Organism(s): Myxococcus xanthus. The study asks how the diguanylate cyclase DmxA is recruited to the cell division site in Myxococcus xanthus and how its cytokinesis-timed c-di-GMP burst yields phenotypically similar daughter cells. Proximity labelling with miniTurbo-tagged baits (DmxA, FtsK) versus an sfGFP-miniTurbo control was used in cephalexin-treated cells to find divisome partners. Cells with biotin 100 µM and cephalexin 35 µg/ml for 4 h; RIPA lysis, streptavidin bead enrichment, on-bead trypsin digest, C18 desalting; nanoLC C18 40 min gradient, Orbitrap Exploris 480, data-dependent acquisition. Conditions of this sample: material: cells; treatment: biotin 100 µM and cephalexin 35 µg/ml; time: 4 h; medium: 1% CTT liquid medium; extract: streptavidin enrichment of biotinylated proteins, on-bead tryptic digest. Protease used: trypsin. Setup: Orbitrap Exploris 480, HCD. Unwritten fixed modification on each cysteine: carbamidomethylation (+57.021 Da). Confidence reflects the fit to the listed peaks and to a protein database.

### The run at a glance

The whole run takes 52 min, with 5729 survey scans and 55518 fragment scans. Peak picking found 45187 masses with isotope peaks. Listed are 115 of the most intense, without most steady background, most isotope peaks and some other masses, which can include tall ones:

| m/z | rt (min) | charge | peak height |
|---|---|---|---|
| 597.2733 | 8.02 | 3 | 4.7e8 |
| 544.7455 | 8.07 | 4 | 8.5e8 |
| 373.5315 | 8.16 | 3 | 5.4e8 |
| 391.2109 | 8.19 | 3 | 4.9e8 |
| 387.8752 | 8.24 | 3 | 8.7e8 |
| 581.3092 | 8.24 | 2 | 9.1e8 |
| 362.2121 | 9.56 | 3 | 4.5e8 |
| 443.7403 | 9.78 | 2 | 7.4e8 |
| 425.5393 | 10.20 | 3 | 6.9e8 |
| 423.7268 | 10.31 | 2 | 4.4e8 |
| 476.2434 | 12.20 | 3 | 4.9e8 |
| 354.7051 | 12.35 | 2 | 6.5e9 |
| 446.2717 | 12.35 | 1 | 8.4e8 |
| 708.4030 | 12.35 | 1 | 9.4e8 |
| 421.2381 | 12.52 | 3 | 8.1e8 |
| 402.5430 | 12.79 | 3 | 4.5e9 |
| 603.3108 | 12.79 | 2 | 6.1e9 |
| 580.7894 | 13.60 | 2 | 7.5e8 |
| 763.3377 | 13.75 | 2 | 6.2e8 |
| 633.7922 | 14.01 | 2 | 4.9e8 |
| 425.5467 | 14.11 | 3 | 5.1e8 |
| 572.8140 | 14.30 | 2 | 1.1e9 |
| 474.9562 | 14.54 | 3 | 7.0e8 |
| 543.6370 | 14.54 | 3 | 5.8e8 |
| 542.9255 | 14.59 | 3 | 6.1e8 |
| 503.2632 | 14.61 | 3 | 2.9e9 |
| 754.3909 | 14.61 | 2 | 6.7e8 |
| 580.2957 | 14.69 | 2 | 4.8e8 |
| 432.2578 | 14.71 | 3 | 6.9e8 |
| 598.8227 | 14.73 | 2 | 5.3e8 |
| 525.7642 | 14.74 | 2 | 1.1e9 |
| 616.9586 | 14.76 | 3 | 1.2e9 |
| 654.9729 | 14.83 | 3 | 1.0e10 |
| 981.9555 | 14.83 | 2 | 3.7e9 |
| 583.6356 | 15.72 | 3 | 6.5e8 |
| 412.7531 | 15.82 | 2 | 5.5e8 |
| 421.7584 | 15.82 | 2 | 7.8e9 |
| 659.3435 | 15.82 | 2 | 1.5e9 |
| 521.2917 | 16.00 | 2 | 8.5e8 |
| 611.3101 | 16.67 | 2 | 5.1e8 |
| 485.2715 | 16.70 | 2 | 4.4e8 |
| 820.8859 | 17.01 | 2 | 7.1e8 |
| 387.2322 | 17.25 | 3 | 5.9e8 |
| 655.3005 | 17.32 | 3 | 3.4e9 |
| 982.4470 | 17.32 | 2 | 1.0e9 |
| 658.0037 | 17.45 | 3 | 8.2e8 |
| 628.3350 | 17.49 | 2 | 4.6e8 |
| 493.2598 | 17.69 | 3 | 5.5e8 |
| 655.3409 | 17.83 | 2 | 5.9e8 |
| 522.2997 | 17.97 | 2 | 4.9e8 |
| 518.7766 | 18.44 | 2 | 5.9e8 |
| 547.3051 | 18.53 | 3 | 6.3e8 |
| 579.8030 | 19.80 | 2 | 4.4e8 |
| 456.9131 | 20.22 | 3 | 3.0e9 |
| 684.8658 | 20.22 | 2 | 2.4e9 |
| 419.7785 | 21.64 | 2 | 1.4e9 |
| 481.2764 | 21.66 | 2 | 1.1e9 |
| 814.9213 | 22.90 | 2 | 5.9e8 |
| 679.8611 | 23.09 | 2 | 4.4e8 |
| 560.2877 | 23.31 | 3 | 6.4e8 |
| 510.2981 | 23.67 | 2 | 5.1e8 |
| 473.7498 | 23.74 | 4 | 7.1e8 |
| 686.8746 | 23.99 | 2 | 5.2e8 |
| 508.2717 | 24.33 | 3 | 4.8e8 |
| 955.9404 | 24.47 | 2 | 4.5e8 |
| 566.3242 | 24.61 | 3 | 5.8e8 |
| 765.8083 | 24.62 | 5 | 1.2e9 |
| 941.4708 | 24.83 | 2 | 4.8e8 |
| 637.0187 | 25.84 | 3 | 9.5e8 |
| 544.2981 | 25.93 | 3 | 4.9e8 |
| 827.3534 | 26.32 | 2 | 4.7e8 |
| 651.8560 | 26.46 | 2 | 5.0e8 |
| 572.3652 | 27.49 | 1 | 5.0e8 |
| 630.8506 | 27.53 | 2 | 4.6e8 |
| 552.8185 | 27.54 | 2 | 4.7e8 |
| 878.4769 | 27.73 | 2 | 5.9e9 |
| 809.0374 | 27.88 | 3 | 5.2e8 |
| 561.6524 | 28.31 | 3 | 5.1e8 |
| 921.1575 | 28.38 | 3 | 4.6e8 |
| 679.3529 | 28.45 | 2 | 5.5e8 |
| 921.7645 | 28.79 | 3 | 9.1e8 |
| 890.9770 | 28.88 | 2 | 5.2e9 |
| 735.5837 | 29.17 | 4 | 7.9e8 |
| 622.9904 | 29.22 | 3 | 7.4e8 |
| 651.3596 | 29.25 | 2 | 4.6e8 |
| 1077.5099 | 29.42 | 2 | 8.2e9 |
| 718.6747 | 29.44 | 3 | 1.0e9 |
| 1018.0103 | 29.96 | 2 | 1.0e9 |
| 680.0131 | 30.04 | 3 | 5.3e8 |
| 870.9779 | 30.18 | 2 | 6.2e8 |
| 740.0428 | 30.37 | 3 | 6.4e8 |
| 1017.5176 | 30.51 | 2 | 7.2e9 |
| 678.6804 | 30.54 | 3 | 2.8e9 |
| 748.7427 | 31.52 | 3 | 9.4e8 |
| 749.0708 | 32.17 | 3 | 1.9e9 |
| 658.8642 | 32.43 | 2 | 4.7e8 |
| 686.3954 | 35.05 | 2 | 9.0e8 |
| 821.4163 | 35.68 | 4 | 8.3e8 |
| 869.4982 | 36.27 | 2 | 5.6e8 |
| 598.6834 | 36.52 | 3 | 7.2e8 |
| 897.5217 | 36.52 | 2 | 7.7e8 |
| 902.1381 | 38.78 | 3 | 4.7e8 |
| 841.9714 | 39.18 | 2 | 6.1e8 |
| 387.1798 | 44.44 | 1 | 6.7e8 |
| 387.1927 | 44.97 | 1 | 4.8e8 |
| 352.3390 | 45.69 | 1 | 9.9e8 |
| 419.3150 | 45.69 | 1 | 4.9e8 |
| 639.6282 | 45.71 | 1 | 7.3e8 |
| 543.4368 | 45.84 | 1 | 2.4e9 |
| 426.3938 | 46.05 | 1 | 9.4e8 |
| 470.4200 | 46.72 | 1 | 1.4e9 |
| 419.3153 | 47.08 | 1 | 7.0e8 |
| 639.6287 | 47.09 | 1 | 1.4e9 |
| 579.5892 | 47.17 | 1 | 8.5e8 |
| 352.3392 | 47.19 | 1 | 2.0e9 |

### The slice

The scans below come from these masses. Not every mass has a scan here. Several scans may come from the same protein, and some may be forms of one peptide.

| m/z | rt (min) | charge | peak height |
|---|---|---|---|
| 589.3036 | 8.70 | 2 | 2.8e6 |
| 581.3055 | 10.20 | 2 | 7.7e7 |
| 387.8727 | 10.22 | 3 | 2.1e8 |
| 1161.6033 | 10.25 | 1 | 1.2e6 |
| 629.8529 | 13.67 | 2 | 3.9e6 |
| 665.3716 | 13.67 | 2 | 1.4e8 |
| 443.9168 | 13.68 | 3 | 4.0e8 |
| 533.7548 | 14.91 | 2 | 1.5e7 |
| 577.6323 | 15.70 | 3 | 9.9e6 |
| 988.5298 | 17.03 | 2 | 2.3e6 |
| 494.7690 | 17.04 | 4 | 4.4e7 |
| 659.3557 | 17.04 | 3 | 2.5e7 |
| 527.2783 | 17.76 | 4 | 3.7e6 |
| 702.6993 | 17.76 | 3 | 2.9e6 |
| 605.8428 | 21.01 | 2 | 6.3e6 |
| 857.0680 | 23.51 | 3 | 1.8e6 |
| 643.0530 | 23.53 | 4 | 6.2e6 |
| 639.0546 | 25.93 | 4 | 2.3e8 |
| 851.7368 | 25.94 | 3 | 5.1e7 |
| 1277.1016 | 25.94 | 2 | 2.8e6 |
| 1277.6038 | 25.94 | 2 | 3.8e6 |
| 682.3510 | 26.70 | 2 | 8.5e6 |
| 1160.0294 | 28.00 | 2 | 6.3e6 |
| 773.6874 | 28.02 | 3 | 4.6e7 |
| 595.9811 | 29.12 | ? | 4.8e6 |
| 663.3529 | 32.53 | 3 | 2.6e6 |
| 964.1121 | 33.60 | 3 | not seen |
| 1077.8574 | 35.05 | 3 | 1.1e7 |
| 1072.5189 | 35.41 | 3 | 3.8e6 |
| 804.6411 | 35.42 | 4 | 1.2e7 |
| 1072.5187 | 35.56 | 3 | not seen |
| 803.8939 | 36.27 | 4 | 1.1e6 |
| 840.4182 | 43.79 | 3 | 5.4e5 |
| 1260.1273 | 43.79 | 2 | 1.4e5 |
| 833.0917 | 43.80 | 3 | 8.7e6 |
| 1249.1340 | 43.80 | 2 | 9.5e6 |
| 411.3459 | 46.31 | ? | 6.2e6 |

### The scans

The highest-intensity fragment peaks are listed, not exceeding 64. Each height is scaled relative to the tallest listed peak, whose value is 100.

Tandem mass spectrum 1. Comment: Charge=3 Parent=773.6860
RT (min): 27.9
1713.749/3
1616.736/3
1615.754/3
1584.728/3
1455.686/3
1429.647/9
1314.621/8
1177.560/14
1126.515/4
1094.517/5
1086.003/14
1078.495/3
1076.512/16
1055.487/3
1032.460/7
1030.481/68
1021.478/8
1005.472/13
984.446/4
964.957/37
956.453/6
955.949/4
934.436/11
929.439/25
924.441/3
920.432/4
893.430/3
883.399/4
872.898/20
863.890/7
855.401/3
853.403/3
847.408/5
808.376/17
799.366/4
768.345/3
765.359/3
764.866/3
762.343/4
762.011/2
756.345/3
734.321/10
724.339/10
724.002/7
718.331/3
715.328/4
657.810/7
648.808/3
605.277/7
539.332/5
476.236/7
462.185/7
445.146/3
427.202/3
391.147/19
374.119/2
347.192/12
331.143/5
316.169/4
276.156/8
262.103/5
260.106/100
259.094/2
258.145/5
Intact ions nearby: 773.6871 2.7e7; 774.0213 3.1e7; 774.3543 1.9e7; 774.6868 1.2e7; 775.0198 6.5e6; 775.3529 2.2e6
What each peak is: 276.156 is y2+ +EK; 347.192 is y3+ +A; 476.236 is y4+ +E; 605.277 is y5+ +E; 734.321 is y6+ +E; 847.408 is y7+ +I; 934.436 is y8+ +S; 1005.472 is y9+ +A; 1076.512 is y10+ +A; 1177.560 is y11+ +T; 1314.621 is y12+ +H; 657.810 is y12++; 1429.647 is y13+ +D; 715.328 is y13++; 764.866 is y14++ +V; 1615.754 is y15+ +S; 808.376 is y15++; 872.898 is y16++ +E; 929.439 is y17++ +L; 964.957 is y18++ +A; 1030.481 is y19++ +M; 1094.517 is y20++ +Q; 260.106 is b2+ +MQ; 391.147 is b3+ +M; 462.185 is b4+ +A; 258.145 is y2-H2O+; 648.808 is y12-H2O++; 756.345 is y14-NH3++; 799.366 is y15-H2O++; 863.890 is y16-H2O++; 920.432 is y17-H2O++; 955.949 is y18-H2O++; 956.453 is y18-NH3++; 1021.478 is y19-H2O++; 1086.003 is y20-NH3++; 374.119 is b3-NH3+; 259.094 is internal EE; 316.169 is internal MAL; 331.143 is internal QMA
Peptide: MQMALESVDHTAASIEEEAEK
Probability correct: 99%
Next best: none in contention
Protein: PspA/IM30 family protein (HNV28_16250, A0A7Y4HL97)

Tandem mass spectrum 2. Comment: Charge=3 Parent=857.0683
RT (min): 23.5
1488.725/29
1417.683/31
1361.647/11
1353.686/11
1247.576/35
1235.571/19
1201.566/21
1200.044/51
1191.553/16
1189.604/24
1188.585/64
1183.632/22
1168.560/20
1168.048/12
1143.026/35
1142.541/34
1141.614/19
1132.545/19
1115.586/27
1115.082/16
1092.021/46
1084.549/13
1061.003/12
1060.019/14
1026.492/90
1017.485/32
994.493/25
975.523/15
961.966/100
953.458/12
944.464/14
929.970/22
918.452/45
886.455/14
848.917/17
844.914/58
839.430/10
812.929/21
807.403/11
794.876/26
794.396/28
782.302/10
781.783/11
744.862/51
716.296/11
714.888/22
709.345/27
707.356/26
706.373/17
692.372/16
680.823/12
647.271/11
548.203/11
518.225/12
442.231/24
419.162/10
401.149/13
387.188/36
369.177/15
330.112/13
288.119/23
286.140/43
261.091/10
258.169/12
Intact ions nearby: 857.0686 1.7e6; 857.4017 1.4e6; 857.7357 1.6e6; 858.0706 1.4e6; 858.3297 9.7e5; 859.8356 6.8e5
What each peak is: 692.372 is y5+; 807.403 is y6+ +D; 944.464 is y7+ +H; 1132.545 is y9+ +ST; 1247.576 is y10+ +D; 680.823 is y11++ +I; 1417.683 is y12+ +G; 709.345 is y12++; 1488.725 is y13+ +A; 744.862 is y13++; 794.396 is y14++ +V; 844.914 is y15++ +T; 918.452 is y16++ +F; 961.966 is y17++ +S; 1026.492 is y18++ +E; 1092.021 is y19++ +M; 1142.541 is y20++ +T; 1200.044 is y21++ +D; 1235.571 is y22++ +A; 286.140 is b3+ +VAD; 387.188 is b4+ +T; 518.225 is b5+ +M; 647.271 is b6+ +E; 1353.686 is y12-CH4SO+; 886.455 is y16-CH4SO++; 929.970 is y17-CH4SO++; 953.458 is y17-NH3++; 994.493 is y18-CH4SO++; 1017.485 is y18-H2O++; 1060.019 is y19-CH4SO++; 1168.048 is y21-CH4SO++; 369.177 is b4-H2O+; 716.296 is b7-H2O+; 1191.553 is b12-H2O+; 261.091 is internal ME; 288.119 is internal ADT; 419.162 is internal ADTM
Peptide: VADTMESFTVAGIDSTHDEM(+15.99)LRK
Probability correct: 99%
Next best: none in contention
Protein: PspA/IM30 family protein (HNV28_16250, A0A7Y4HL97)

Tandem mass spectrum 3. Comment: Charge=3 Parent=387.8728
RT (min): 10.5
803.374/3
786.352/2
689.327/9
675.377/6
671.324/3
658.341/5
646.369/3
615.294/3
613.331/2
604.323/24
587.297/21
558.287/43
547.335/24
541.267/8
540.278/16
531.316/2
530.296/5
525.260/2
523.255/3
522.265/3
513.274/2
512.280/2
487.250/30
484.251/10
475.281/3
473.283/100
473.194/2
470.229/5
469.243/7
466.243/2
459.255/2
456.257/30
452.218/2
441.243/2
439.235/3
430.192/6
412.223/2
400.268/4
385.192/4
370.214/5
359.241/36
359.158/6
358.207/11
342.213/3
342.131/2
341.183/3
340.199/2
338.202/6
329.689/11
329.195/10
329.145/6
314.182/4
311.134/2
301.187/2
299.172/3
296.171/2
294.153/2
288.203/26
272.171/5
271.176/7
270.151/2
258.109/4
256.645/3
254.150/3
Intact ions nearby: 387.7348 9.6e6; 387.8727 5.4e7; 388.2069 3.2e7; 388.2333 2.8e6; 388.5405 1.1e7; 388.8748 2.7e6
What each peak is: 288.203 is y2+ +IR; 359.241 is y3+ +A; 473.283 is y4+ +N; 604.323 is y5+ +M; 358.207 is b3+ +KTQ; 487.250 is b4+ +E; 558.287 is b5+ +A; 689.327 is b6+ +M; 803.374 is b7+ +N; 271.176 is y2-NH3+; 342.213 is y3-NH3+; 456.257 is y4-NH3+; 587.297 is y5-NH3+; 294.153 is y5-NH3++; 340.199 is b3-H2O+; 341.183 is b3-NH3+; 469.243 is b4-H2O+; 470.229 is b4-NH3+; 540.278 is b5-H2O+; 786.352 is b7-NH3+; 459.255 is a4+; 530.296 is a5+; 258.109 is internal QE; 299.172 is internal NAI; 311.134 is internal QEA-H2O; 329.145 is internal QEA; 359.158 is internal TQE; 430.192 is internal TQEA
Peptide: KTQEAMNAIR
Probability correct: 99%
Next best: none in contention
Protein: PspA/IM30 family protein (HNV28_16250, A0A7Y4HL97)

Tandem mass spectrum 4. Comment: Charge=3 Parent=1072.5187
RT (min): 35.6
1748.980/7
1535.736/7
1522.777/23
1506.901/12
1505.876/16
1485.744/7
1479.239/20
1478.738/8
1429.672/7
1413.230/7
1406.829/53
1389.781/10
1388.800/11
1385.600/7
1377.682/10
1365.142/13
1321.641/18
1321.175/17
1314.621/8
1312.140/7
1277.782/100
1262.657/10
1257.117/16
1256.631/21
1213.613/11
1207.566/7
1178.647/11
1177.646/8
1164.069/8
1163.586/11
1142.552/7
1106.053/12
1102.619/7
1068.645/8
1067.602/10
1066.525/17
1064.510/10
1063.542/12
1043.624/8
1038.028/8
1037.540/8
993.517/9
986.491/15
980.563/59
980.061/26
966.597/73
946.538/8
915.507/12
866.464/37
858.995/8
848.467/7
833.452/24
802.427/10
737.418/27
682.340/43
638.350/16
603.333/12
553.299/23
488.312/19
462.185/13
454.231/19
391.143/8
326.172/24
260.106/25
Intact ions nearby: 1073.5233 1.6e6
Relative to scan 1, this peptide measures about 896.50 Da heavier. Shared peaks include that scan's b2+, b3+ and b4+. Shifted by that mass, divided by the ion's charge: scan 1's y12++ to 1106.053 (y20++ here), y13++ to 1163.586 (y21++ here), y15++ to 1256.631 (y23++ here), y17++ to 1377.682 (y25++ here), y18++ to 1413.230 (y26++ here).
What each peak is: 488.312 is y4+; 603.333 is y5+ +N(+0.98); 802.427 is y7+ +QA; 915.507 is y8+ +I; 1043.624 is y9+ +K; 1037.540 is y19++; 1106.053 is y20++ +H; 1163.586 is y21++ +D; 1256.631 is y23++ +SV; 1377.682 is y25++ +LE; 1413.230 is y26++ +A; 1478.738 is y27++ +M; 260.106 is b2+ +MQ; 391.143 is b3+ +M; 462.185 is b4+ +A; 1385.600 is b13+; 1207.566 is b22++; 1312.140 is y24-H2O++; 1066.525 is precursor-H2O+++; 1479.239 is y27++ isotope
Peptide: MQMALESVDHTAASIEEEAEKIQAN(+0.98)ELVK
Probability correct: 90%
Next best: none in contention
Protein: PspA/IM30 family protein (HNV28_16250, A0A7Y4HL97)

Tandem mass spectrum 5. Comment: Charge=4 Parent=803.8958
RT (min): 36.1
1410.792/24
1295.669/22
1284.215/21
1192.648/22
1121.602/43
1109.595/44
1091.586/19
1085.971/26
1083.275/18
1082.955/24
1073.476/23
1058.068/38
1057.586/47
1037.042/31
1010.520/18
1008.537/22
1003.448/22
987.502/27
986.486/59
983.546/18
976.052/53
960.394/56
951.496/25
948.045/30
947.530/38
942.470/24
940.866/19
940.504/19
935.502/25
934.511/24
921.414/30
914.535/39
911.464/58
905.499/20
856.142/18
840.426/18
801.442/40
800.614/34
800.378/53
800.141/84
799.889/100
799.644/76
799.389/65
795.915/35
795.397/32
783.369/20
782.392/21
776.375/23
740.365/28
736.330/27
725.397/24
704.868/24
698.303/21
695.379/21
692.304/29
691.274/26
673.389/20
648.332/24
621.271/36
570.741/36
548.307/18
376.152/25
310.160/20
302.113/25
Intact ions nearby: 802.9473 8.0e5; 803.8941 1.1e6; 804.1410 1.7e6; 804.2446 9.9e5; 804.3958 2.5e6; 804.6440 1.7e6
What each peak is: 673.389 is y6+; 801.442 is y7+ +Q; 914.535 is y8+ +I; 1037.042 is y19++; 570.741 is b10++; 621.271 is b11++ +T; 692.304 is b13++ +AA; 921.414 is b17++; 1085.971 is b20++ +EAE; 783.369 is b15-H2O++; 799.389 is precursor-H2O++++; 799.644 is precursor-NH3++++; 799.889 is precursor-NH3++++ isotope; 800.141 is precursor-NH3++++ 2nd isotope
Peptide: MQM(+15.99)ALES(-18.01)VDHTAASIEEEAEKIQANELVK
Probability correct: 15%
Next best: MQM(+15.99)ALESVD(-18.01)HTAASIEEEAEKIQANELVK (10%); MQM(+15.99)ALE(-18.01)SVDHTAASIEEEAEKIQANELVK (5%)
Protein: PspA/IM30 family protein (HNV28_16250, A0A7Y4HL97), if the peptide is right

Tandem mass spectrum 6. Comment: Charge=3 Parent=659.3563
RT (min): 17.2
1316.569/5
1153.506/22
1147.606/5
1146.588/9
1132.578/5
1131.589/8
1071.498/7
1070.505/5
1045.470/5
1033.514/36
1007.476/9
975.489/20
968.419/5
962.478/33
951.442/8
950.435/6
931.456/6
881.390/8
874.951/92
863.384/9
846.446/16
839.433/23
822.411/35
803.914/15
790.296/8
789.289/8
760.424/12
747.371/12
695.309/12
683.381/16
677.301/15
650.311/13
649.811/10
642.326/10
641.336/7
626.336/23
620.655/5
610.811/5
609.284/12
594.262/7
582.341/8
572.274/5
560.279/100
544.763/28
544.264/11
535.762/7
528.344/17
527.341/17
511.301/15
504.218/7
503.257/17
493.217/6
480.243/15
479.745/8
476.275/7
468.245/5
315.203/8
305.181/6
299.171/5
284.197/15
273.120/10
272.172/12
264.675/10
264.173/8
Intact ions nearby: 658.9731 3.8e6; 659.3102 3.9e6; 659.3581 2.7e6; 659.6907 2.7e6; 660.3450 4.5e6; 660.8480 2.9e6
What each peak is: 305.181 is y3+ +ASK; 468.245 is y4+ +Y; 747.371 is y14++; 803.914 is y15++ +I; 839.433 is y16++ +A; 874.951 is y17++ +A; 626.336 is y18+++ +K; 650.311 is y6-NH3+
Peptide: VKAAIQAGRDDLAAQYASK
Probability correct: 90%
Next best: none in contention
Protein: PspA/IM30 family protein (HNV28_16250, A0A7Y4HL97)
Further peaks fit a co-eluting peptide: VAIASDGQVSLEK (2+, m/z 658.86): 284.197 is b3+; 476.275 is y4+; 760.424 is y7+; 962.478 is y9+; 1033.514 is y10+

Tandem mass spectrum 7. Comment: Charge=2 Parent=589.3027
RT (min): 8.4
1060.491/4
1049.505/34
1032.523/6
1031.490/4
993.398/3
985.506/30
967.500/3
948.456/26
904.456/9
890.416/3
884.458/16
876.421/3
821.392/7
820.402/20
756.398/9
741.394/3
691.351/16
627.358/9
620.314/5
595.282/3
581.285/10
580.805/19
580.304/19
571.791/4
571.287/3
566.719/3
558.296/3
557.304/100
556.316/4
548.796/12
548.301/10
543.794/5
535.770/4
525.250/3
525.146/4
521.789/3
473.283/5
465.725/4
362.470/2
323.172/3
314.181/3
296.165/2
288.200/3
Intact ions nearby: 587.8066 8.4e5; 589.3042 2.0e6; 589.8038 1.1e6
Relative to scan 3, this peptide measures about 15.99 Da heavier. Shared peaks include scan 3's b5+, y2+ and y4+. Shifted by that mass: scan 3's y5+ to 620.314.
What each peak is: 288.200 is y2+ +IR; 473.283 is y4+ +NA; 620.314 is y5+ +M(+15.99); 691.351 is y6+ +A; 820.402 is y7+ +E; 948.456 is y8+ +Q; 1049.505 is y9+ +T; 525.250 is y9++; 558.296 is b5+; 890.416 is b8+ +M(+15.99)NA; 556.316 is y5-CH4SO+; 627.358 is y6-CH4SO+; 756.398 is y7-CH4SO+; 884.458 is y8-CH4SO+; 465.725 is y8-H2O++; 985.506 is y9-CH4SO+; 1031.490 is y9-H2O+; 557.304 is precursor-CH4SO++; 580.304 is precursor-H2O++; 580.805 is precursor-H2O++ isotope
Peptide: KTQEAM(+15.99)NAIR
Probability correct: 99%
Next best: none in contention
Protein: PspA/IM30 family protein (HNV28_16250, A0A7Y4HL97)

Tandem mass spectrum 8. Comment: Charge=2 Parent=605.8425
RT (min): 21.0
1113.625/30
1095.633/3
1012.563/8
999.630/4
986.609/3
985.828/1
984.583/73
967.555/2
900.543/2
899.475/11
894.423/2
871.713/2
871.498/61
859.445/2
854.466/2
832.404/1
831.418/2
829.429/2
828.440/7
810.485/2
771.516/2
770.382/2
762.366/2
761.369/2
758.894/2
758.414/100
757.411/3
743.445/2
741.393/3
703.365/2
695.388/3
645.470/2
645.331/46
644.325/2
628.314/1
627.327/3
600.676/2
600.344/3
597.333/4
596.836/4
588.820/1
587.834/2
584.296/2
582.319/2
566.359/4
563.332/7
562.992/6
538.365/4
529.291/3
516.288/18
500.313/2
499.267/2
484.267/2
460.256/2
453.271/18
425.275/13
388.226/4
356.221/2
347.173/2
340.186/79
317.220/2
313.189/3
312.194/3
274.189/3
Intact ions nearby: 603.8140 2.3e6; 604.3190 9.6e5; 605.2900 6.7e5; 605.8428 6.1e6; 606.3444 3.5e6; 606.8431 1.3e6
What each peak is: 274.189 is y2+ +VR; 388.226 is y3+ +N; 516.288 is y4+ +Q; 645.331 is y5+ +E; 758.414 is y6+ +L; 871.498 is y7+ +I; 984.583 is y8+ +L; 1113.625 is y9+ +E; 340.186 is b3+ +PEL; 453.271 is b4+ +I; 566.359 is b5+ +L; 499.267 is y4-NH3+; 627.327 is y5-H2O+; 741.393 is y6-NH3+; 854.466 is y7-NH3+; 967.555 is y8-NH3+; 312.194 is a3+; 425.275 is a4+; 596.836 is precursor-H2O++; 597.333 is precursor-NH3++
Peptide: PELILEQNVR
Probability correct: 99%
Next best: none in contention
Protein: PspA/IM30 family protein (HNV28_16250, A0A7Y4HL97)

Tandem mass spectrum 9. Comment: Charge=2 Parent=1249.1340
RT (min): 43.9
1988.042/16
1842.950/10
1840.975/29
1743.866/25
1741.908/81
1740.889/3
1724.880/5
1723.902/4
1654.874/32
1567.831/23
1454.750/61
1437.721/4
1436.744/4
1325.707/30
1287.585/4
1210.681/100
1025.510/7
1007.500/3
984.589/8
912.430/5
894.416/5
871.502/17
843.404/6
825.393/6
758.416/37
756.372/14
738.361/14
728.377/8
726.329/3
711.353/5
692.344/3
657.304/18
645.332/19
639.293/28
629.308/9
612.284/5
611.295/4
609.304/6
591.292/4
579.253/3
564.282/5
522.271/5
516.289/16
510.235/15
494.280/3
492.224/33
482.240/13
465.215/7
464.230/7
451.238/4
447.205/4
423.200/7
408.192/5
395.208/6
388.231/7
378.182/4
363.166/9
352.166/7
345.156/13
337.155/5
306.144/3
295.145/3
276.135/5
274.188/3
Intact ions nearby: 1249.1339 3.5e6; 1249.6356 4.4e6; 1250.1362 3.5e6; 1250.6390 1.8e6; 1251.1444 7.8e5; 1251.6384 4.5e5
Against scan 8, the neutral mass is about 1286.58 Da heavier. Recurring here: that scan's y2+, y3+, y4+, y5+, y6+, y7+ and y8+.
What each peak is: 274.188 is y2+ +VR; 388.231 is y3+ +N; 516.289 is y4+ +Q; 645.332 is y5+ +E; 758.416 is y6+ +L; 871.502 is y7+ +I; 984.589 is y8+ +L; 1210.681 is y10+ +PE; 1325.707 is y11+ +D; 1454.750 is y12+ +E; 1567.831 is y13+ +I; 1654.874 is y14+ +S; 1741.908 is y15+ +S; 1840.975 is y16+ +V; 1988.042 is y17+ +F; 306.144 is b3+ +SFA; 363.166 is b4+ +G; 510.235 is b5+ +F; 657.304 is b6+ +F; 756.372 is b7+ +V; 843.404 is b8+ +S; 1287.585 is b12+; 1436.744 is y12-H2O+; 1437.721 is y12-NH3+; 1723.902 is y15-H2O+; 1724.880 is y15-NH3+; 345.156 is b4-H2O+; 492.224 is b5-H2O+; 639.293 is b6-H2O+; 738.361 is b7-H2O+; 825.393 is b8-H2O+; 912.430 is b9-H2O+; 1025.510 is b10-H2O+; 482.240 is a5+; 629.308 is a6+; 728.377 is a7+; 276.135 is internal FAG; 295.145 is internal FF; 352.166 is internal GFF; 423.200 is internal FAGF; 451.238 is internal GFFV
Peptide: SFAGFFVSSIEDPELILEQNVR
Probability correct: 99%
Next best: none in contention
Protein: PspA/IM30 family protein (HNV28_16250, A0A7Y4HL97)

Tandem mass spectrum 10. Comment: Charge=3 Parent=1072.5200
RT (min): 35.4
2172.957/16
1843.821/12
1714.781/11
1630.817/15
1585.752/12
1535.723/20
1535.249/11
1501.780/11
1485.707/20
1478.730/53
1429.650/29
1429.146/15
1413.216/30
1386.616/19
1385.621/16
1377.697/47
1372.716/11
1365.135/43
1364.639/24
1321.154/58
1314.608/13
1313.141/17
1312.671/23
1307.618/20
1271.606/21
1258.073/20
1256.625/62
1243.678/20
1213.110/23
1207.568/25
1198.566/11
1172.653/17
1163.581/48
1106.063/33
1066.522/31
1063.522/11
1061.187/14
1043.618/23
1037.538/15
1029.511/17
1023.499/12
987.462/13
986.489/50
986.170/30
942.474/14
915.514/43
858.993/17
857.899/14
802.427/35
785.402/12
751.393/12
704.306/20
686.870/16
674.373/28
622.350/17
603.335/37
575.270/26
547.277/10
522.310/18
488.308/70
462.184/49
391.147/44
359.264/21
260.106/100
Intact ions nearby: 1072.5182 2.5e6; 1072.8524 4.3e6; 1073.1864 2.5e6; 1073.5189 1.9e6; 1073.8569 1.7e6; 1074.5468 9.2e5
The same precursor as scan 4 and at about the same time. Recurring here: that scan's y9+, y19++, y20++, y21++, y23++, y25++, y26++ and y27++.
What each peak is: 359.264 is y3+ +LVK; 488.308 is y4+ +E; 603.335 is y5+ +N(+0.98); 674.373 is y6+ +A; 802.427 is y7+ +Q; 915.514 is y8+ +I; 1043.618 is y9+ +K; 522.310 is y9++; 1172.653 is y10+ +E; 1243.678 is y11+ +A; 622.350 is y11++; 1372.716 is y12+ +E; 686.870 is y12++; 1501.780 is y13+ +E; 751.393 is y13++; 1630.817 is y14+ +E; 1037.538 is y19++; 1106.063 is y20++ +H; 1163.581 is y21++ +D; 1213.110 is y22++ +V; 1256.625 is y23++ +S; 1321.154 is y24++ +E; 1377.697 is y25++ +L; 1413.216 is y26++ +A; 1478.730 is y27++ +M; 260.106 is b2+ +MQ; 391.147 is b3+ +M; 462.184 is b4+ +A; 575.270 is b5+ +L; 704.306 is b6+ +E; 1385.621 is b13+; 1585.752 is b15+ +SI; 1714.781 is b16+ +E; 857.899 is b16++; 1843.821 is b17+ +E; 2172.957 is b20+ +EAE; 1207.568 is b22++ +KI; 1271.606 is b23++ +Q; 1364.639 is b25++ +AN(+0.98); 1429.146 is b26++ +E; 1485.707 is b27++ +L; 1535.249 is b28++ +V; 785.402 is y7-NH3+; 942.474 is y17-H2O++; 1198.566 is b22-H2O++; 547.277 is a5+; 1066.522 is precursor-H2O+++; 1365.135 is b25++ isotope; 1386.616 is b13+ isotope; 1429.650 is b26++ isotope
Peptide: MQMALESVDHTAASIEEEAEKIQAN(+0.98)ELVK
Probability correct: 99%
Next best: none in contention
Protein: PspA/IM30 family protein (HNV28_16250, A0A7Y4HL97)

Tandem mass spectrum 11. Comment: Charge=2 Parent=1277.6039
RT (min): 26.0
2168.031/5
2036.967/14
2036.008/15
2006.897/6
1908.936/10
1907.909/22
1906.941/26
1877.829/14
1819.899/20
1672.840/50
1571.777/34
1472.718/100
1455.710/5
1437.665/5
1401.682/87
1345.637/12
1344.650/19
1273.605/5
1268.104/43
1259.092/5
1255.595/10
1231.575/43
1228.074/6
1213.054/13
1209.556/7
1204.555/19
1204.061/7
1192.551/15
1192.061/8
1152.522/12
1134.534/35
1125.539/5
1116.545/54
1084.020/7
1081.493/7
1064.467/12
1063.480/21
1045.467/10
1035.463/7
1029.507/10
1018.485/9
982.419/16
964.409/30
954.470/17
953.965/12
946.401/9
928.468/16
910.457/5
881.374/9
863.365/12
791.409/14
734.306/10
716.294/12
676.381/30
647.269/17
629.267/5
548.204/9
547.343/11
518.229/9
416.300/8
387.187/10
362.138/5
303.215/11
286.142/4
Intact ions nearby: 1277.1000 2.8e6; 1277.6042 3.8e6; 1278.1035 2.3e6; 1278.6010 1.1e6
What each peak is: 303.215 is y2+ +RK; 416.300 is y3+ +L; 547.343 is y4+ +M; 676.381 is y5+ +E; 791.409 is y6+ +D; 928.468 is y7+ +H; 1029.507 is y8+ +T; 1116.545 is y9+ +S; 1231.575 is y10+ +D; 1344.650 is y11+ +I; 1401.682 is y12+ +G; 1472.718 is y13+ +A; 1571.777 is y14+ +V; 1672.840 is y15+ +T; 1819.899 is y16+ +F; 910.457 is y16++; 1906.941 is y17+ +S; 953.965 is y17++; 2036.008 is y18+ +E; 1018.485 is y18++; 1084.020 is y19++ +M; 1134.534 is y20++ +T; 1192.061 is y21++ +D; 286.142 is b3+ +VAD; 387.187 is b4+ +T; 518.229 is b5+ +M; 647.269 is b6+ +E; 734.306 is b7+ +S; 881.374 is b8+ +F; 982.419 is b9+ +T; 1081.493 is b10+ +V; 1152.522 is b11+ +A; 1209.556 is b12+ +G; 1437.665 is b14+ +ID; 1877.829 is b18+; 2006.897 is b19+ +E; 1204.061 is b22++ +MLR; 1455.710 is y13-NH3+; 1125.539 is y20-H2O++; 629.267 is b6-H2O+; 716.294 is b7-H2O+; 863.365 is b8-H2O+; 964.409 is b9-H2O+; 1063.480 is b10-H2O+; 1268.104 is precursor-H2O++; 362.138 is internal TME; 954.470 is y17++ isotope; 1204.555 is b22++ isotope
Peptide: VADTMESFTVAGIDSTHDEMLRK selected as M+1
Probability correct: 99%
Next best: none in contention
Protein: PspA/IM30 family protein (HNV28_16250, A0A7Y4HL97)

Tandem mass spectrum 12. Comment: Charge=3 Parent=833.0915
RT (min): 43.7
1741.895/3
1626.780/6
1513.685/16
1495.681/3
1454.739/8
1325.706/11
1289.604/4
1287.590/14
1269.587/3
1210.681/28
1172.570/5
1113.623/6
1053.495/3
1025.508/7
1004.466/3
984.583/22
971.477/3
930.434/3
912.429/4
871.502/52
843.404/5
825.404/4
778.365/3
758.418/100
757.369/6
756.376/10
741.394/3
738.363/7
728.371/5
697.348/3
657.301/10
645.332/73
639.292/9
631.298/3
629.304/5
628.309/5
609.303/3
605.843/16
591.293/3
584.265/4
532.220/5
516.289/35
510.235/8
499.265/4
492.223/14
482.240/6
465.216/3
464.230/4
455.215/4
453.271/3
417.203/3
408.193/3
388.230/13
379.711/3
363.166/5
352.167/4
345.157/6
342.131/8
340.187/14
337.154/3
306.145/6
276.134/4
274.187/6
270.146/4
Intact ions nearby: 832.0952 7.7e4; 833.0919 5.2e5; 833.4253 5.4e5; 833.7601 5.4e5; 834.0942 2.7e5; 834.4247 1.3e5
The same neutral mass as scan 9, at another charge and at about the same time. The peaks in common include scan 9's y5+, y6+, y7+, y8+, y10+, y11+, y12+ and y15+.
What each peak is: 274.187 is y2+ +VR; 388.230 is y3+ +N; 516.289 is y4+ +Q; 645.332 is y5+ +E; 758.418 is y6+ +L; 379.711 is y6++; 871.502 is y7+ +I; 984.583 is y8+ +L; 1113.623 is y9+ +E; 1210.681 is y10+ +P; 605.843 is y10++; 1325.706 is y11+ +D; 1454.739 is y12+ +E; 1741.895 is y15+ +SSI; 306.145 is b3+ +SFA; 363.166 is b4+ +G; 510.235 is b5+ +F; 657.301 is b6+ +F; 756.376 is b7+ +V; 843.404 is b8+ +S; 930.434 is b9+ +S; 1172.570 is b11+ +IE; 1287.590 is b12+ +D; 1513.685 is b14+ +PE; 1626.780 is b15+ +L; 499.265 is y4-NH3+; 628.309 is y5-NH3+; 741.394 is y6-NH3+; 345.157 is b4-H2O+; 492.223 is b5-H2O+; 639.292 is b6-H2O+; 738.363 is b7-H2O+; 912.429 is b9-H2O+; 1025.508 is b10-H2O+; 1269.587 is b12-H2O+; 1495.681 is b14-H2O+; 482.240 is a5+; 629.304 is a6+; 276.134 is internal FAG; 340.187 is internal PEL; 342.131 is internal EDP; 352.167 is internal GFF; 453.271 is internal PELI; 455.215 is internal IEDP
Peptide: SFAGFFVSSIEDPELILEQNVR
Probability correct: 99%
Next best: none in contention
Protein: PspA/IM30 family protein (HNV28_16250, A0A7Y4HL97)

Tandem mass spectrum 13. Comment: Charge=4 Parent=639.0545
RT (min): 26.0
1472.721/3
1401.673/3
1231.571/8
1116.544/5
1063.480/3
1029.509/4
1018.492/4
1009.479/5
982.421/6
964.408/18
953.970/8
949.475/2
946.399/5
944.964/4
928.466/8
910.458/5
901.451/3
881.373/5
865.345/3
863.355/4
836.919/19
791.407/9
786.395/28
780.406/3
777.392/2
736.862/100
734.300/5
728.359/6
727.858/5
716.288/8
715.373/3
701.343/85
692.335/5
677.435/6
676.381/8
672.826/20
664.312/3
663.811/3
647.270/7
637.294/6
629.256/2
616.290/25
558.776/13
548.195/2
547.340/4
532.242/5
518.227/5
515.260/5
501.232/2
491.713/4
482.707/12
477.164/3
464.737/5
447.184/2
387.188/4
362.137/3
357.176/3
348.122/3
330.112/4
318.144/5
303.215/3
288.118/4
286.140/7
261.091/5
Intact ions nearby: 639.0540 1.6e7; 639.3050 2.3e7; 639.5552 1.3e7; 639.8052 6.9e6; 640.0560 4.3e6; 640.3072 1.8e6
Against scan 2, this peptide measures about 15.99 Da lighter. The peaks in common include that scan's b3+, b4+, b5+ and b6+. Moved by the same mass: that scan's y5+ to 676.381, y6+ to 791.407, y7+ to 928.466, y9+ to 1116.544, y10+ to 1231.571.
What each peak is: 303.215 is y2+ +RK; 547.340 is y4+ +ML; 676.381 is y5+ +E; 791.407 is y6+ +D; 928.466 is y7+ +H; 464.737 is y7++; 1029.509 is y8+ +T; 515.260 is y8++; 1116.544 is y9+ +S; 558.776 is y9++; 1231.571 is y10+ +D; 616.290 is y10++; 672.826 is y11++ +I; 1401.673 is y12+ +G; 701.343 is y12++; 1472.721 is y13+ +A; 736.862 is y13++; 786.395 is y14++ +V; 836.919 is y15++ +T; 910.458 is y16++ +F; 953.970 is y17++ +S; 1018.492 is y18++ +E; 286.140 is b3+ +VAD; 387.188 is b4+ +T; 518.227 is b5+ +M; 647.270 is b6+ +E; 734.300 is b7+ +S; 881.373 is b8+ +F; 982.421 is b9+ +T; 664.312 is y11-NH3++; 692.335 is y12-H2O++; 727.858 is y13-H2O++; 777.392 is y14-H2O++; 901.451 is y16-H2O++; 944.964 is y17-H2O++; 1009.479 is y18-H2O++; 629.256 is b6-H2O+; 716.288 is b7-H2O+; 863.355 is b8-H2O+; 964.408 is b9-H2O+; 1063.480 is b10-H2O+; 261.091 is internal ME; 288.118 is internal ADT; 330.112 is internal DTM-H2O; 348.122 is internal DTM; 357.176 is internal AGID; 362.137 is internal TME; 477.164 is internal DTME; 728.359 is y13-H2O++ isotope
Peptide: VADTMESFTVAGIDSTHDEMLRK
Probability correct: 99%
Next best: none in contention
Protein: PspA/IM30 family protein (HNV28_16250, A0A7Y4HL97)

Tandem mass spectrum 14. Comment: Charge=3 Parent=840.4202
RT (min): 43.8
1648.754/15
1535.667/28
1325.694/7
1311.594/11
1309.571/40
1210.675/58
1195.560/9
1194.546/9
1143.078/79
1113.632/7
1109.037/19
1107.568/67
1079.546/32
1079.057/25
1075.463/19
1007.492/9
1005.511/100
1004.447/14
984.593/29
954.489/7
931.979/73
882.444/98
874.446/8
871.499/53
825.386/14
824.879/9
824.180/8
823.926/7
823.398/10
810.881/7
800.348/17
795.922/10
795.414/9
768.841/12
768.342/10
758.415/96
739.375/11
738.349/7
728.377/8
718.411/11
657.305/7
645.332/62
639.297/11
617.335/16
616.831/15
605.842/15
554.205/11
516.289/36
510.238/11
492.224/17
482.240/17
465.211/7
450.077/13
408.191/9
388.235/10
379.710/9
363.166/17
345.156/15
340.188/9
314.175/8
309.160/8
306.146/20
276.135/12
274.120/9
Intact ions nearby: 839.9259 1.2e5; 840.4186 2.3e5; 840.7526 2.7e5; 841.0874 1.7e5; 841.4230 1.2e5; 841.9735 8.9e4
Relative to scan 9, this peptide measures about 21.99 Da heavier. Shared peaks include that scan's y3+, y4+, y5+, y6+, y7+, y8+, y10+ and y11+. Shifted by that mass: that scan's b12+ to 1309.571.
What each peak is: 388.235 is y3+ +NVR; 516.289 is y4+ +Q; 645.332 is y5+ +E; 758.415 is y6+ +L; 379.710 is y6++; 871.499 is y7+ +I; 984.593 is y8+ +L; 1113.632 is y9+ +E; 1210.675 is y10+ +P; 605.842 is y10++; 1325.694 is y11+ +D; 795.414 is y13++ +IE(+21.98); 882.444 is y15++ +SS; 931.979 is y16++ +V; 1005.511 is y17++ +F; 1079.057 is y18++ +F; 1107.568 is y19++ +G; 1143.078 is y20++ +A; 306.146 is b3+ +SFA; 363.166 is b4+ +G; 510.238 is b5+ +F; 657.305 is b6+ +F; 1194.546 is b11+; 1309.571 is b12+ +D; 1535.667 is b14+ +PE; 1648.754 is b15+ +L; 345.156 is b4-H2O+; 492.224 is b5-H2O+; 639.297 is b6-H2O+; 825.386 is b8-H2O+; 482.240 is a5+; 276.135 is internal FAG; 340.188 is internal PEL; 795.922 is y13++ isotope
Peptide: SFAGFFVSSIEDPELILEQNVR, carrying a sodium ion in place of a proton (+21.982 Da) at an undetermined site
Probability correct: 90%
Next best: none in contention
Protein: PspA/IM30 family protein (HNV28_16250, A0A7Y4HL97)

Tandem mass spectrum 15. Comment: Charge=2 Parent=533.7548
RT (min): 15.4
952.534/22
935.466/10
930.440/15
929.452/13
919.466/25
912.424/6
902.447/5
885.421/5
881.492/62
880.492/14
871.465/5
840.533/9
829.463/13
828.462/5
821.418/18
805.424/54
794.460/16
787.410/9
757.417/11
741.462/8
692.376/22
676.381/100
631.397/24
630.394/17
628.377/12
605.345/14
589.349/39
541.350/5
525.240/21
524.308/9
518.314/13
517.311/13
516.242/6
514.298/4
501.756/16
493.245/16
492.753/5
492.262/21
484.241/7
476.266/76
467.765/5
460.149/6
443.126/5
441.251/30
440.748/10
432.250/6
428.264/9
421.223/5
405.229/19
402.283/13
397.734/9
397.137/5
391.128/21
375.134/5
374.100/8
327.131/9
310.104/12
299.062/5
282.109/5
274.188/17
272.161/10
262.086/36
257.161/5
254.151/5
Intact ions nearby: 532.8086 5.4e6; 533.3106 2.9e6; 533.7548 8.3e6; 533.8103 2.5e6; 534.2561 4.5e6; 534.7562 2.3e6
What each peak is: 274.188 is y2+ +VR; 405.229 is y3+ +M; 476.266 is y4+ +A; 589.349 is y5+ +I; 676.381 is y6+ +S; 805.424 is y7+ +E; 919.466 is y8+ +N; 262.086 is b2+ +M(+15.99)N; 391.128 is b3+ +E; 257.161 is y2-NH3+; 787.410 is y7-H2O+; 902.447 is y8-NH3+; 327.131 is b3-CH4SO+; 374.100 is b3-NH3+; 460.149 is b4-H2O+; 501.756 is precursor-CH4SO++; 525.240 is precursor-NH3++
Peptide: M(+15.99)NESIAMVR
Probability correct: 99%
Next best: none in contention
Protein: PspA/IM30 family protein (HNV28_16250, A0A7Y4HL97)
Further peaks fit a co-eluting peptide: LASYLDKVR (2+, m/z 532.81): 272.161 is b3+; 402.283 is y3+; 517.311 is y4+; 630.394 is y5+; 880.492 is y7+

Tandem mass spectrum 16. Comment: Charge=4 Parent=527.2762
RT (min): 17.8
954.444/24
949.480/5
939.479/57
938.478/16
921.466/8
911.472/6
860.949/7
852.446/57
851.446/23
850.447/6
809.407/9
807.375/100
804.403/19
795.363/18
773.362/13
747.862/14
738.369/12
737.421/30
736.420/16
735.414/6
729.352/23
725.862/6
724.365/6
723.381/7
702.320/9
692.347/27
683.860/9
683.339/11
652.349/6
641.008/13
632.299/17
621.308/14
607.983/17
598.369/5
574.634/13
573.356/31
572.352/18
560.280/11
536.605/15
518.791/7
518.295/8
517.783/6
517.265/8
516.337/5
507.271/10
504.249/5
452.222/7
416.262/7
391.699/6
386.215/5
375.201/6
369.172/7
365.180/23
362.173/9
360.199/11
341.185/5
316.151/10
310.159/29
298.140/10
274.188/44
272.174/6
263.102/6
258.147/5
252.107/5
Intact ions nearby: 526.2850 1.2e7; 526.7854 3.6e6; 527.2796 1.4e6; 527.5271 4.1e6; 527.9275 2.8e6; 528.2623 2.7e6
What each peak is: 274.188 is y2+ +VR; 632.299 is y5+ +QDD; 795.363 is y6+ +Y; 683.339 is y11++; 747.862 is y12++ +E; 804.403 is y13++ +L; 536.605 is y13+++; 860.949 is y14++ +L; 911.472 is y15++ +T; 607.983 is y15+++; 641.008 is y16+++ +V
Peptide: ANVTLLEKENAKYQDDVR
Probability correct: 99%
Next best: none in contention
Protein: PspA/IM30 family protein (HNV28_16250, A0A7Y4HL97)
Further peaks fit a co-eluting peptide: VFDANFGQR (2+, m/z 527.26): 360.199 is y3+; 362.173 is b3+; 507.271 is y4+; 621.308 is y5+; 692.347 is y6+; 807.375 is y7+; 954.444 is y8+

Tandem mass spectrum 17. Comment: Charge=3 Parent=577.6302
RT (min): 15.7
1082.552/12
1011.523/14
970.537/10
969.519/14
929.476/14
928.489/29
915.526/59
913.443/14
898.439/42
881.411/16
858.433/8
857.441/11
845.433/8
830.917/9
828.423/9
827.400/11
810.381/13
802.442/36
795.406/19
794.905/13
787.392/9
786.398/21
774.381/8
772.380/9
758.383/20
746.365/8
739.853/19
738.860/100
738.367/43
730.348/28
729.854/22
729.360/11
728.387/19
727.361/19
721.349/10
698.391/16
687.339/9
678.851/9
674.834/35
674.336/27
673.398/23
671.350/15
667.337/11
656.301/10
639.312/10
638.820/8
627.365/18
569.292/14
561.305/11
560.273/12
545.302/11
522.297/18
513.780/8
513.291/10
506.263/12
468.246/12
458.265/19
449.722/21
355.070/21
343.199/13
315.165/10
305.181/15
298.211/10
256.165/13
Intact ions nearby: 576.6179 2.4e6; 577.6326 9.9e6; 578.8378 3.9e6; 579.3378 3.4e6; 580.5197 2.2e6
What each peak is: 638.820 is y12++; 674.336 is y13++ +A; 738.367 is y14++ +Q; 794.905 is y15++ +I; 256.165 is b3+ +AAI; 898.439 is b9+; 449.722 is b9++; 1011.523 is b10+ +L; 506.263 is b10++; 1082.552 is b11+ +A; 758.383 is b15++; 729.360 is y14-H2O++; 729.854 is y14-NH3++; 786.398 is y15-NH3++; 881.411 is b9-NH3+; 674.834 is y13++ isotope; 795.406 is y15++ isotope
Peptide: AAIQAGRDDLAAQYAS(-18.01)K
Probability correct: 25%
Next best: none in contention
Protein: PspA/IM30 family protein (HNV28_16250, A0A7Y4HL97), if the peptide is right

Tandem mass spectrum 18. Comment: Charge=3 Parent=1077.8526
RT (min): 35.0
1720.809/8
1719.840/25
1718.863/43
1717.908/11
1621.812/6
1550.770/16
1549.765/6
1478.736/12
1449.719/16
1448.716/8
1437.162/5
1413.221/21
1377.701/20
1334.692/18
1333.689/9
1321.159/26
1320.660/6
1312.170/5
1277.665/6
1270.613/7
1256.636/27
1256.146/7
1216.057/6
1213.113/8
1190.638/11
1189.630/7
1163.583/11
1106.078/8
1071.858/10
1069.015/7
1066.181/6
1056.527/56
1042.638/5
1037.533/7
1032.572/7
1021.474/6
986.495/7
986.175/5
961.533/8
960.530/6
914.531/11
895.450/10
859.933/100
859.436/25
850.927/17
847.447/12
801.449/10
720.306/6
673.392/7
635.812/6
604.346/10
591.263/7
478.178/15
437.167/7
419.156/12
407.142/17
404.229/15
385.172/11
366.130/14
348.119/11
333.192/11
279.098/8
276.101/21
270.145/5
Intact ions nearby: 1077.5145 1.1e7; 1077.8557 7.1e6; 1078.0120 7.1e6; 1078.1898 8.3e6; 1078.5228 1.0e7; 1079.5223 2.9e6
What each peak is: no ion series assigned
Peptide: none found

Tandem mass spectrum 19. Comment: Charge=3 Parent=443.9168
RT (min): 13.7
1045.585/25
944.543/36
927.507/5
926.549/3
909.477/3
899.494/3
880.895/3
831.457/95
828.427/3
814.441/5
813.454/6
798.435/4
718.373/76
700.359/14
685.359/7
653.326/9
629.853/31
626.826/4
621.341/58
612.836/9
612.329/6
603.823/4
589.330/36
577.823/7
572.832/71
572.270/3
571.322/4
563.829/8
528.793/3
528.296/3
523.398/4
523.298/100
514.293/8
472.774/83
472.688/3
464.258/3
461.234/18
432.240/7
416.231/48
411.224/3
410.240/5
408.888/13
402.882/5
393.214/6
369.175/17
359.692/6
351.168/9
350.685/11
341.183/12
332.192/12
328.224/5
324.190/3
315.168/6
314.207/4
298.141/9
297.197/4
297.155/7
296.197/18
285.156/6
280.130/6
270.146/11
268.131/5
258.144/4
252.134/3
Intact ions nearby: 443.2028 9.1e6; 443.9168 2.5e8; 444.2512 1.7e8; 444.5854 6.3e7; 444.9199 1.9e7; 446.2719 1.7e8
Against scan 16, the neutral mass is about 776.35 Da lighter. Moved by the same mass, divided by the ion's charge: scan 16's y12++ to 359.692 (y6++ here), y13++ to 416.231 (y7++ here), y14++ to 472.774 (y8++ here), y15++ to 523.298 (y9++ here).
What each peak is: 332.192 is y3+ +NAK; 461.234 is y4+ +E; 589.330 is y5+ +K; 718.373 is y6+ +E; 359.692 is y6++; 831.457 is y7+ +L; 416.231 is y7++; 944.543 is y8+ +L; 472.774 is y8++; 1045.585 is y9+ +T; 523.298 is y9++; 572.832 is y10++ +V; 629.853 is y11++ +N; 285.156 is b3+ +ANV; 315.168 is y3-NH3+; 571.322 is y5-H2O+; 700.359 is y6-H2O+; 350.685 is y6-H2O++; 813.454 is y7-H2O+; 927.507 is y8-NH3+; 464.258 is y8-NH3++; 514.293 is y9-H2O++; 563.829 is y10-H2O++; 621.341 is y11-NH3++; 268.131 is b3-NH3+; 369.175 is b4-NH3+; 258.144 is internal EK; 296.197 is internal VTL-H2O; 314.207 is internal VTL; 328.224 is internal TLL
Peptide: ANVTLLEKENAK
Probability correct: 99%
Next best: none in contention
Protein: PspA/IM30 family protein (HNV28_16250, A0A7Y4HL97)

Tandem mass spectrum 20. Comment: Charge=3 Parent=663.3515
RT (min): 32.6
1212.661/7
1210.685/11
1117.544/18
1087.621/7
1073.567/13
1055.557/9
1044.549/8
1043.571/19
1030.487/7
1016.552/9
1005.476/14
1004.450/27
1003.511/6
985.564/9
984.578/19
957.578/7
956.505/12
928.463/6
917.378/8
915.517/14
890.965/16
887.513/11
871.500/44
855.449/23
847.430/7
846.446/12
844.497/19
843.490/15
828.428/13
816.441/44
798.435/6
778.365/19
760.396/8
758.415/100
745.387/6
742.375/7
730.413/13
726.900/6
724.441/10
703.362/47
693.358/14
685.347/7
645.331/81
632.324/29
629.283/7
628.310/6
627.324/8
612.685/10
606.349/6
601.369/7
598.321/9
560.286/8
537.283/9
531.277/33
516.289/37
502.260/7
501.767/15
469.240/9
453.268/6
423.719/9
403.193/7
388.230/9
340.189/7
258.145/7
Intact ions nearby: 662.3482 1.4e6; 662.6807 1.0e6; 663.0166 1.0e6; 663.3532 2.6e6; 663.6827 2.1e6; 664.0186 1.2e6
Relative to scan 12, this peptide measures about 509.22 Da lighter. Recurring here: scan 12's y3+, y4+, y5+, y6+, y7+, y8+ and y10+. Moved by the same mass: scan 12's b12+ to 778.365 (b7+ here), b14+ to 1004.450 (b9+ here), b15+ to 1117.544 (b10+ here).
What each peak is: 388.230 is y3+ +NVR; 516.289 is y4+ +Q; 645.331 is y5+ +E; 758.415 is y6+ +L; 871.500 is y7+ +I; 984.578 is y8+ +L; 1210.685 is y10+ +PE; 778.365 is b7+; 1004.450 is b9+ +PE; 1117.544 is b10+ +L; 627.324 is y5-H2O+; 628.310 is y5-NH3+; 403.193 is b4-H2O+; 340.189 is internal PEL; 453.268 is internal PELI
Peptide: FVSSIEDPELILEQNVR
Probability correct: 90%
Next best: none in contention
Protein: PspA/IM30 family protein (HNV28_16250, A0A7Y4HL97)

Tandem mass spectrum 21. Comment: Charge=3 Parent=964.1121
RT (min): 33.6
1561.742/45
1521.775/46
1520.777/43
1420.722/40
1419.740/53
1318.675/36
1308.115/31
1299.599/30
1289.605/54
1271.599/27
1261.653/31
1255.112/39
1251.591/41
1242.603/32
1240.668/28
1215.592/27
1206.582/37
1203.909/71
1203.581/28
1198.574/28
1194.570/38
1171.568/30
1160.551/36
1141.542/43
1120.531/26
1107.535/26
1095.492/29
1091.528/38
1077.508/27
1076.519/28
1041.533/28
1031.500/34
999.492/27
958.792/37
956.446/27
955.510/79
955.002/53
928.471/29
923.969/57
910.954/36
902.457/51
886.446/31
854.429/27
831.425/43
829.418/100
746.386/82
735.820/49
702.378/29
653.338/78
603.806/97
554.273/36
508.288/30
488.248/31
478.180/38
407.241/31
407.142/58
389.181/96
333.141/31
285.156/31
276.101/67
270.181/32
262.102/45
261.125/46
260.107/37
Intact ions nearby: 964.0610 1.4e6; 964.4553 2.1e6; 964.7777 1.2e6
What each peak is: 262.102 is y2+ +NE; 333.141 is y3+ +A; 702.378 is y6+ +KIQ; 831.425 is y7+ +E; 902.457 is y8+ +A; 1031.500 is y9+ +E; 1160.551 is y10+ +E; 1242.603 is y23++; 1308.115 is y24++ +M; 276.101 is b2+ +M(+15.99)Q; 407.142 is b3+ +M; 478.180 is b4+ +A; 1077.508 is y20-NH3++; 1198.574 is y22-NH3++; 1299.599 is y24-NH3++; 735.820 is b14-H2O++
Peptide: M(+15.99)QMALESVDHTAASIEEEAEKIQANE
Probability correct: 80%
Next best: MQM(+15.99)ALESVDHTAASIEEEAEKIQANE (10%)
Protein: PspA/IM30 family protein (HNV28_16250, A0A7Y4HL97)

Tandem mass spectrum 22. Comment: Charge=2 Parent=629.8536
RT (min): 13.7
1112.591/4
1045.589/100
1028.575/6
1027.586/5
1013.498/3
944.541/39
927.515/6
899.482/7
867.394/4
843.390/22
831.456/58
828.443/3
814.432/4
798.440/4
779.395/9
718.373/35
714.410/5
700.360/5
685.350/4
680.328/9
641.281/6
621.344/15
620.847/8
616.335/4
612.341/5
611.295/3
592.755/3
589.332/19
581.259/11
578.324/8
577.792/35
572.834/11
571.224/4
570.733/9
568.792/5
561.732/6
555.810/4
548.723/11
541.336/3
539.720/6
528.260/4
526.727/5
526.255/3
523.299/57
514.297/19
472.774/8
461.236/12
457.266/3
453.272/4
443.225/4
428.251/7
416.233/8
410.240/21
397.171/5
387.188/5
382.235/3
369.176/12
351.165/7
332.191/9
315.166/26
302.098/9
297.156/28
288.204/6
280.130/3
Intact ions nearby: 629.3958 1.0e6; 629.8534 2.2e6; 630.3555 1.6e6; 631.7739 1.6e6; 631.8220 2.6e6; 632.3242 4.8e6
Against scan 19, this peptide measures about 71.04 Da lighter. The two peak together, so the shorter may have broken off the longer in the ion source. The peaks in common include scan 19's y6+, y7+, y7++, y8+, y8++, y9+, y9++ and y10++.
What each peak is: 332.191 is y3+ +NAK; 461.236 is y4+ +E; 589.332 is y5+ +K; 718.373 is y6+ +E; 831.456 is y7+ +L; 416.233 is y7++; 944.541 is y8+ +L; 472.774 is y8++; 1045.589 is y9+ +T; 523.299 is y9++; 572.834 is y10++ +V; 315.166 is b3+ +NVT; 428.251 is b4+ +L; 541.336 is b5+ +L; 927.515 is b8+ +EKE; 1112.591 is b10+ +NA; 443.225 is y4-H2O+; 700.360 is y6-H2O+; 814.432 is y7-NH3+; 1027.586 is y9-H2O+; 514.297 is y9-H2O++; 297.156 is b3-H2O+; 410.240 is b4-H2O+; 620.847 is precursor-H2O++; 621.344 is precursor-NH3++; 369.176 is internal EKE-H2O; 387.188 is internal EKE; 457.266 is internal TLLE
Peptide: NVTLLEKENAK
Probability correct: 99%
Next best: none in contention
Protein: PspA/IM30 family protein (HNV28_16250, A0A7Y4HL97)

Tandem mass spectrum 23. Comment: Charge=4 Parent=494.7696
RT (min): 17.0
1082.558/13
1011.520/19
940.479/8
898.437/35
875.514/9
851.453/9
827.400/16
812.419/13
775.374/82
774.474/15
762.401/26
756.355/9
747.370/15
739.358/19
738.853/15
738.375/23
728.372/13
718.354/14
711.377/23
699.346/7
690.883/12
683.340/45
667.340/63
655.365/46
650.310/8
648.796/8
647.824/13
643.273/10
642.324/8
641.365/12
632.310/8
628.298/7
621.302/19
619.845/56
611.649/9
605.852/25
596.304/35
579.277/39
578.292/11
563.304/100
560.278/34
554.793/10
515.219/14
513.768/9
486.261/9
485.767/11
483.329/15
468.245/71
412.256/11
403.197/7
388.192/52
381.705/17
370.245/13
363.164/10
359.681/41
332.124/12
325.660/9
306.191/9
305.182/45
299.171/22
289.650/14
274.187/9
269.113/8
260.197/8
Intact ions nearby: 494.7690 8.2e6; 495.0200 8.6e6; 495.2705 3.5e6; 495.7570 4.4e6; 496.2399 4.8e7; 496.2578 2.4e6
Same neutral mass as scan 6, in a different charge state and at about the same time. The peaks in common include scan 6's y3+, y4+ and y14++.
What each peak is: 305.182 is y3+ +ASK; 468.245 is y4+ +Y; 596.304 is y5+ +Q; 667.340 is y6+ +A; 738.375 is y7+ +A; 647.824 is y12++; 683.340 is y13++ +A; 747.370 is y14++ +Q; 370.245 is b4+; 483.329 is b5+ +I; 563.304 is b11++; 619.845 is b12++ +L; 655.365 is b13++ +A; 690.883 is b14++ +A; 578.292 is y5-H2O+; 579.277 is y5-NH3+; 289.650 is y5-H2O++; 650.310 is y6-NH3+; 325.660 is y6-NH3++; 738.853 is y14-NH3++; 554.793 is b11-NH3++; 363.164 is internal AQY; 739.358 is y14-NH3++ isotope
Peptide: VKAAIQAGRDDLAAQYASK
Probability correct: 99%
Next best: none in contention
Protein: PspA/IM30 family protein (HNV28_16250, A0A7Y4HL97)

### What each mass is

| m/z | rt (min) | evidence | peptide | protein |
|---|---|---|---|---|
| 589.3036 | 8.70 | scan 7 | KTQEAM(+15.99)NAIR | PspA/IM30 family protein (A0A7Y4HL97) |
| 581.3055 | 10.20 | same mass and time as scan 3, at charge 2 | KTQEAMNAIR | PspA/IM30 family protein (A0A7Y4HL97) |
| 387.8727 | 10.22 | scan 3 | KTQEAMNAIR | PspA/IM30 family protein (A0A7Y4HL97) |
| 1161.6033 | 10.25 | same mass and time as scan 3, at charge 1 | KTQEAMNAIR | PspA/IM30 family protein (A0A7Y4HL97) |
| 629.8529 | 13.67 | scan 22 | NVTLLEKENAK | PspA/IM30 family protein (A0A7Y4HL97) |
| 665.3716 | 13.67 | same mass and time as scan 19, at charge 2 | ANVTLLEKENAK | PspA/IM30 family protein (A0A7Y4HL97) |
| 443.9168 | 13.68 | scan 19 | ANVTLLEKENAK | PspA/IM30 family protein (A0A7Y4HL97) |
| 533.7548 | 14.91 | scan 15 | M(+15.99)NESIAMVR | PspA/IM30 family protein (A0A7Y4HL97) |
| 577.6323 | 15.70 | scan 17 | AAIQAGRDDLAAQYAS(-18.01)K (only a guess) | PspA/IM30 family protein (A0A7Y4HL97), if the peptide is right |
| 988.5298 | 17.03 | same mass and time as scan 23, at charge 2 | VKAAIQAGRDDLAAQYASK | PspA/IM30 family protein (A0A7Y4HL97) |
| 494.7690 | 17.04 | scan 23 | VKAAIQAGRDDLAAQYASK | PspA/IM30 family protein (A0A7Y4HL97) |
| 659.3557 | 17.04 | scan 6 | VKAAIQAGRDDLAAQYASK | PspA/IM30 family protein (A0A7Y4HL97) |
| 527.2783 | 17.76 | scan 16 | ANVTLLEKENAKYQDDVR | PspA/IM30 family protein (A0A7Y4HL97) |
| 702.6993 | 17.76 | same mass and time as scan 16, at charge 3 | ANVTLLEKENAKYQDDVR | PspA/IM30 family protein (A0A7Y4HL97) |
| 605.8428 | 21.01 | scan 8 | PELILEQNVR | PspA/IM30 family protein (A0A7Y4HL97) |
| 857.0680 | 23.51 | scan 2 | VADTMESFTVAGIDSTHDEM(+15.99)LRK | PspA/IM30 family protein (A0A7Y4HL97) |
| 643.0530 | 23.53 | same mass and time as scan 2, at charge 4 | VADTMESFTVAGIDSTHDEM(+15.99)LRK | PspA/IM30 family protein (A0A7Y4HL97) |
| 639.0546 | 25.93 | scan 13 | VADTMESFTVAGIDSTHDEMLRK | PspA/IM30 family protein (A0A7Y4HL97) |
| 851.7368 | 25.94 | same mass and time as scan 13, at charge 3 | VADTMESFTVAGIDSTHDEMLRK | PspA/IM30 family protein (A0A7Y4HL97) |
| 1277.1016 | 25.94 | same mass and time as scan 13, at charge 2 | VADTMESFTVAGIDSTHDEMLRK | PspA/IM30 family protein (A0A7Y4HL97) |
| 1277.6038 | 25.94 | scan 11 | VADTMESFTVAGIDSTHDEMLRK selected as M+1 | PspA/IM30 family protein (A0A7Y4HL97) |
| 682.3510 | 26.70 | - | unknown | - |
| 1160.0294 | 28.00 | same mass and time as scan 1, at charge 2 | MQMALESVDHTAASIEEEAEK | PspA/IM30 family protein (A0A7Y4HL97) |
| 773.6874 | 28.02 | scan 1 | MQMALESVDHTAASIEEEAEK | PspA/IM30 family protein (A0A7Y4HL97) |
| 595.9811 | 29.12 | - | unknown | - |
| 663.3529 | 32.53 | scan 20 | FVSSIEDPELILEQNVR | PspA/IM30 family protein (A0A7Y4HL97) |
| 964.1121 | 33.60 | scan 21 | M(+15.99)QMALESVDHTAASIEEEAEKIQANE (site uncertain) | PspA/IM30 family protein (A0A7Y4HL97) |
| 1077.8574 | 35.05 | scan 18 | unknown | - |
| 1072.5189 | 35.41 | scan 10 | MQMALESVDHTAASIEEEAEKIQAN(+0.98)ELVK | PspA/IM30 family protein (A0A7Y4HL97) |
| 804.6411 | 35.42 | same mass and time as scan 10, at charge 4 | MQMALESVDHTAASIEEEAEKIQAN(+0.98)ELVK | PspA/IM30 family protein (A0A7Y4HL97) |
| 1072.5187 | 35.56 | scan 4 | MQMALESVDHTAASIEEEAEKIQAN(+0.98)ELVK | PspA/IM30 family protein (A0A7Y4HL97) |
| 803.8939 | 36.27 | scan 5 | MQM(+15.99)ALES(-18.01)VDHTAASIEEEAEKIQANELVK (only a guess) | PspA/IM30 family protein (A0A7Y4HL97), if the peptide is right |
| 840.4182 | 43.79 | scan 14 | SFAGFFVSSIEDPELILEQNVR plus a sodium ion in place of a proton (+21.982 Da), site not determined | PspA/IM30 family protein (A0A7Y4HL97) |
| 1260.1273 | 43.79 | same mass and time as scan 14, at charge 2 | SFAGFFVSSIEDPELILEQNVR, carrying a sodium ion in place of a proton (+21.982 Da) at an undetermined site | PspA/IM30 family protein (A0A7Y4HL97) |
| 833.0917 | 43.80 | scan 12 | SFAGFFVSSIEDPELILEQNVR | PspA/IM30 family protein (A0A7Y4HL97) |
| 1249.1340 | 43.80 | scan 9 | SFAGFFVSSIEDPELILEQNVR | PspA/IM30 family protein (A0A7Y4HL97) |
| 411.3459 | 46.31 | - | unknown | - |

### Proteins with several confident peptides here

- Scans 1, 2, 3, 4, 6, 7, 8, 9, 10, 11, 12, 13, 14, 15, 16, 19, 20, 21, 22 and 23: 13 peptides of PspA/IM30 family protein (HNV28_16250, A0A7Y4HL97). These scans cover residues 11-32, 41-67, 73-91, 130-139, 150-172 and 184-212 of its 245 residues. Scans 5 and 17 may belong here too.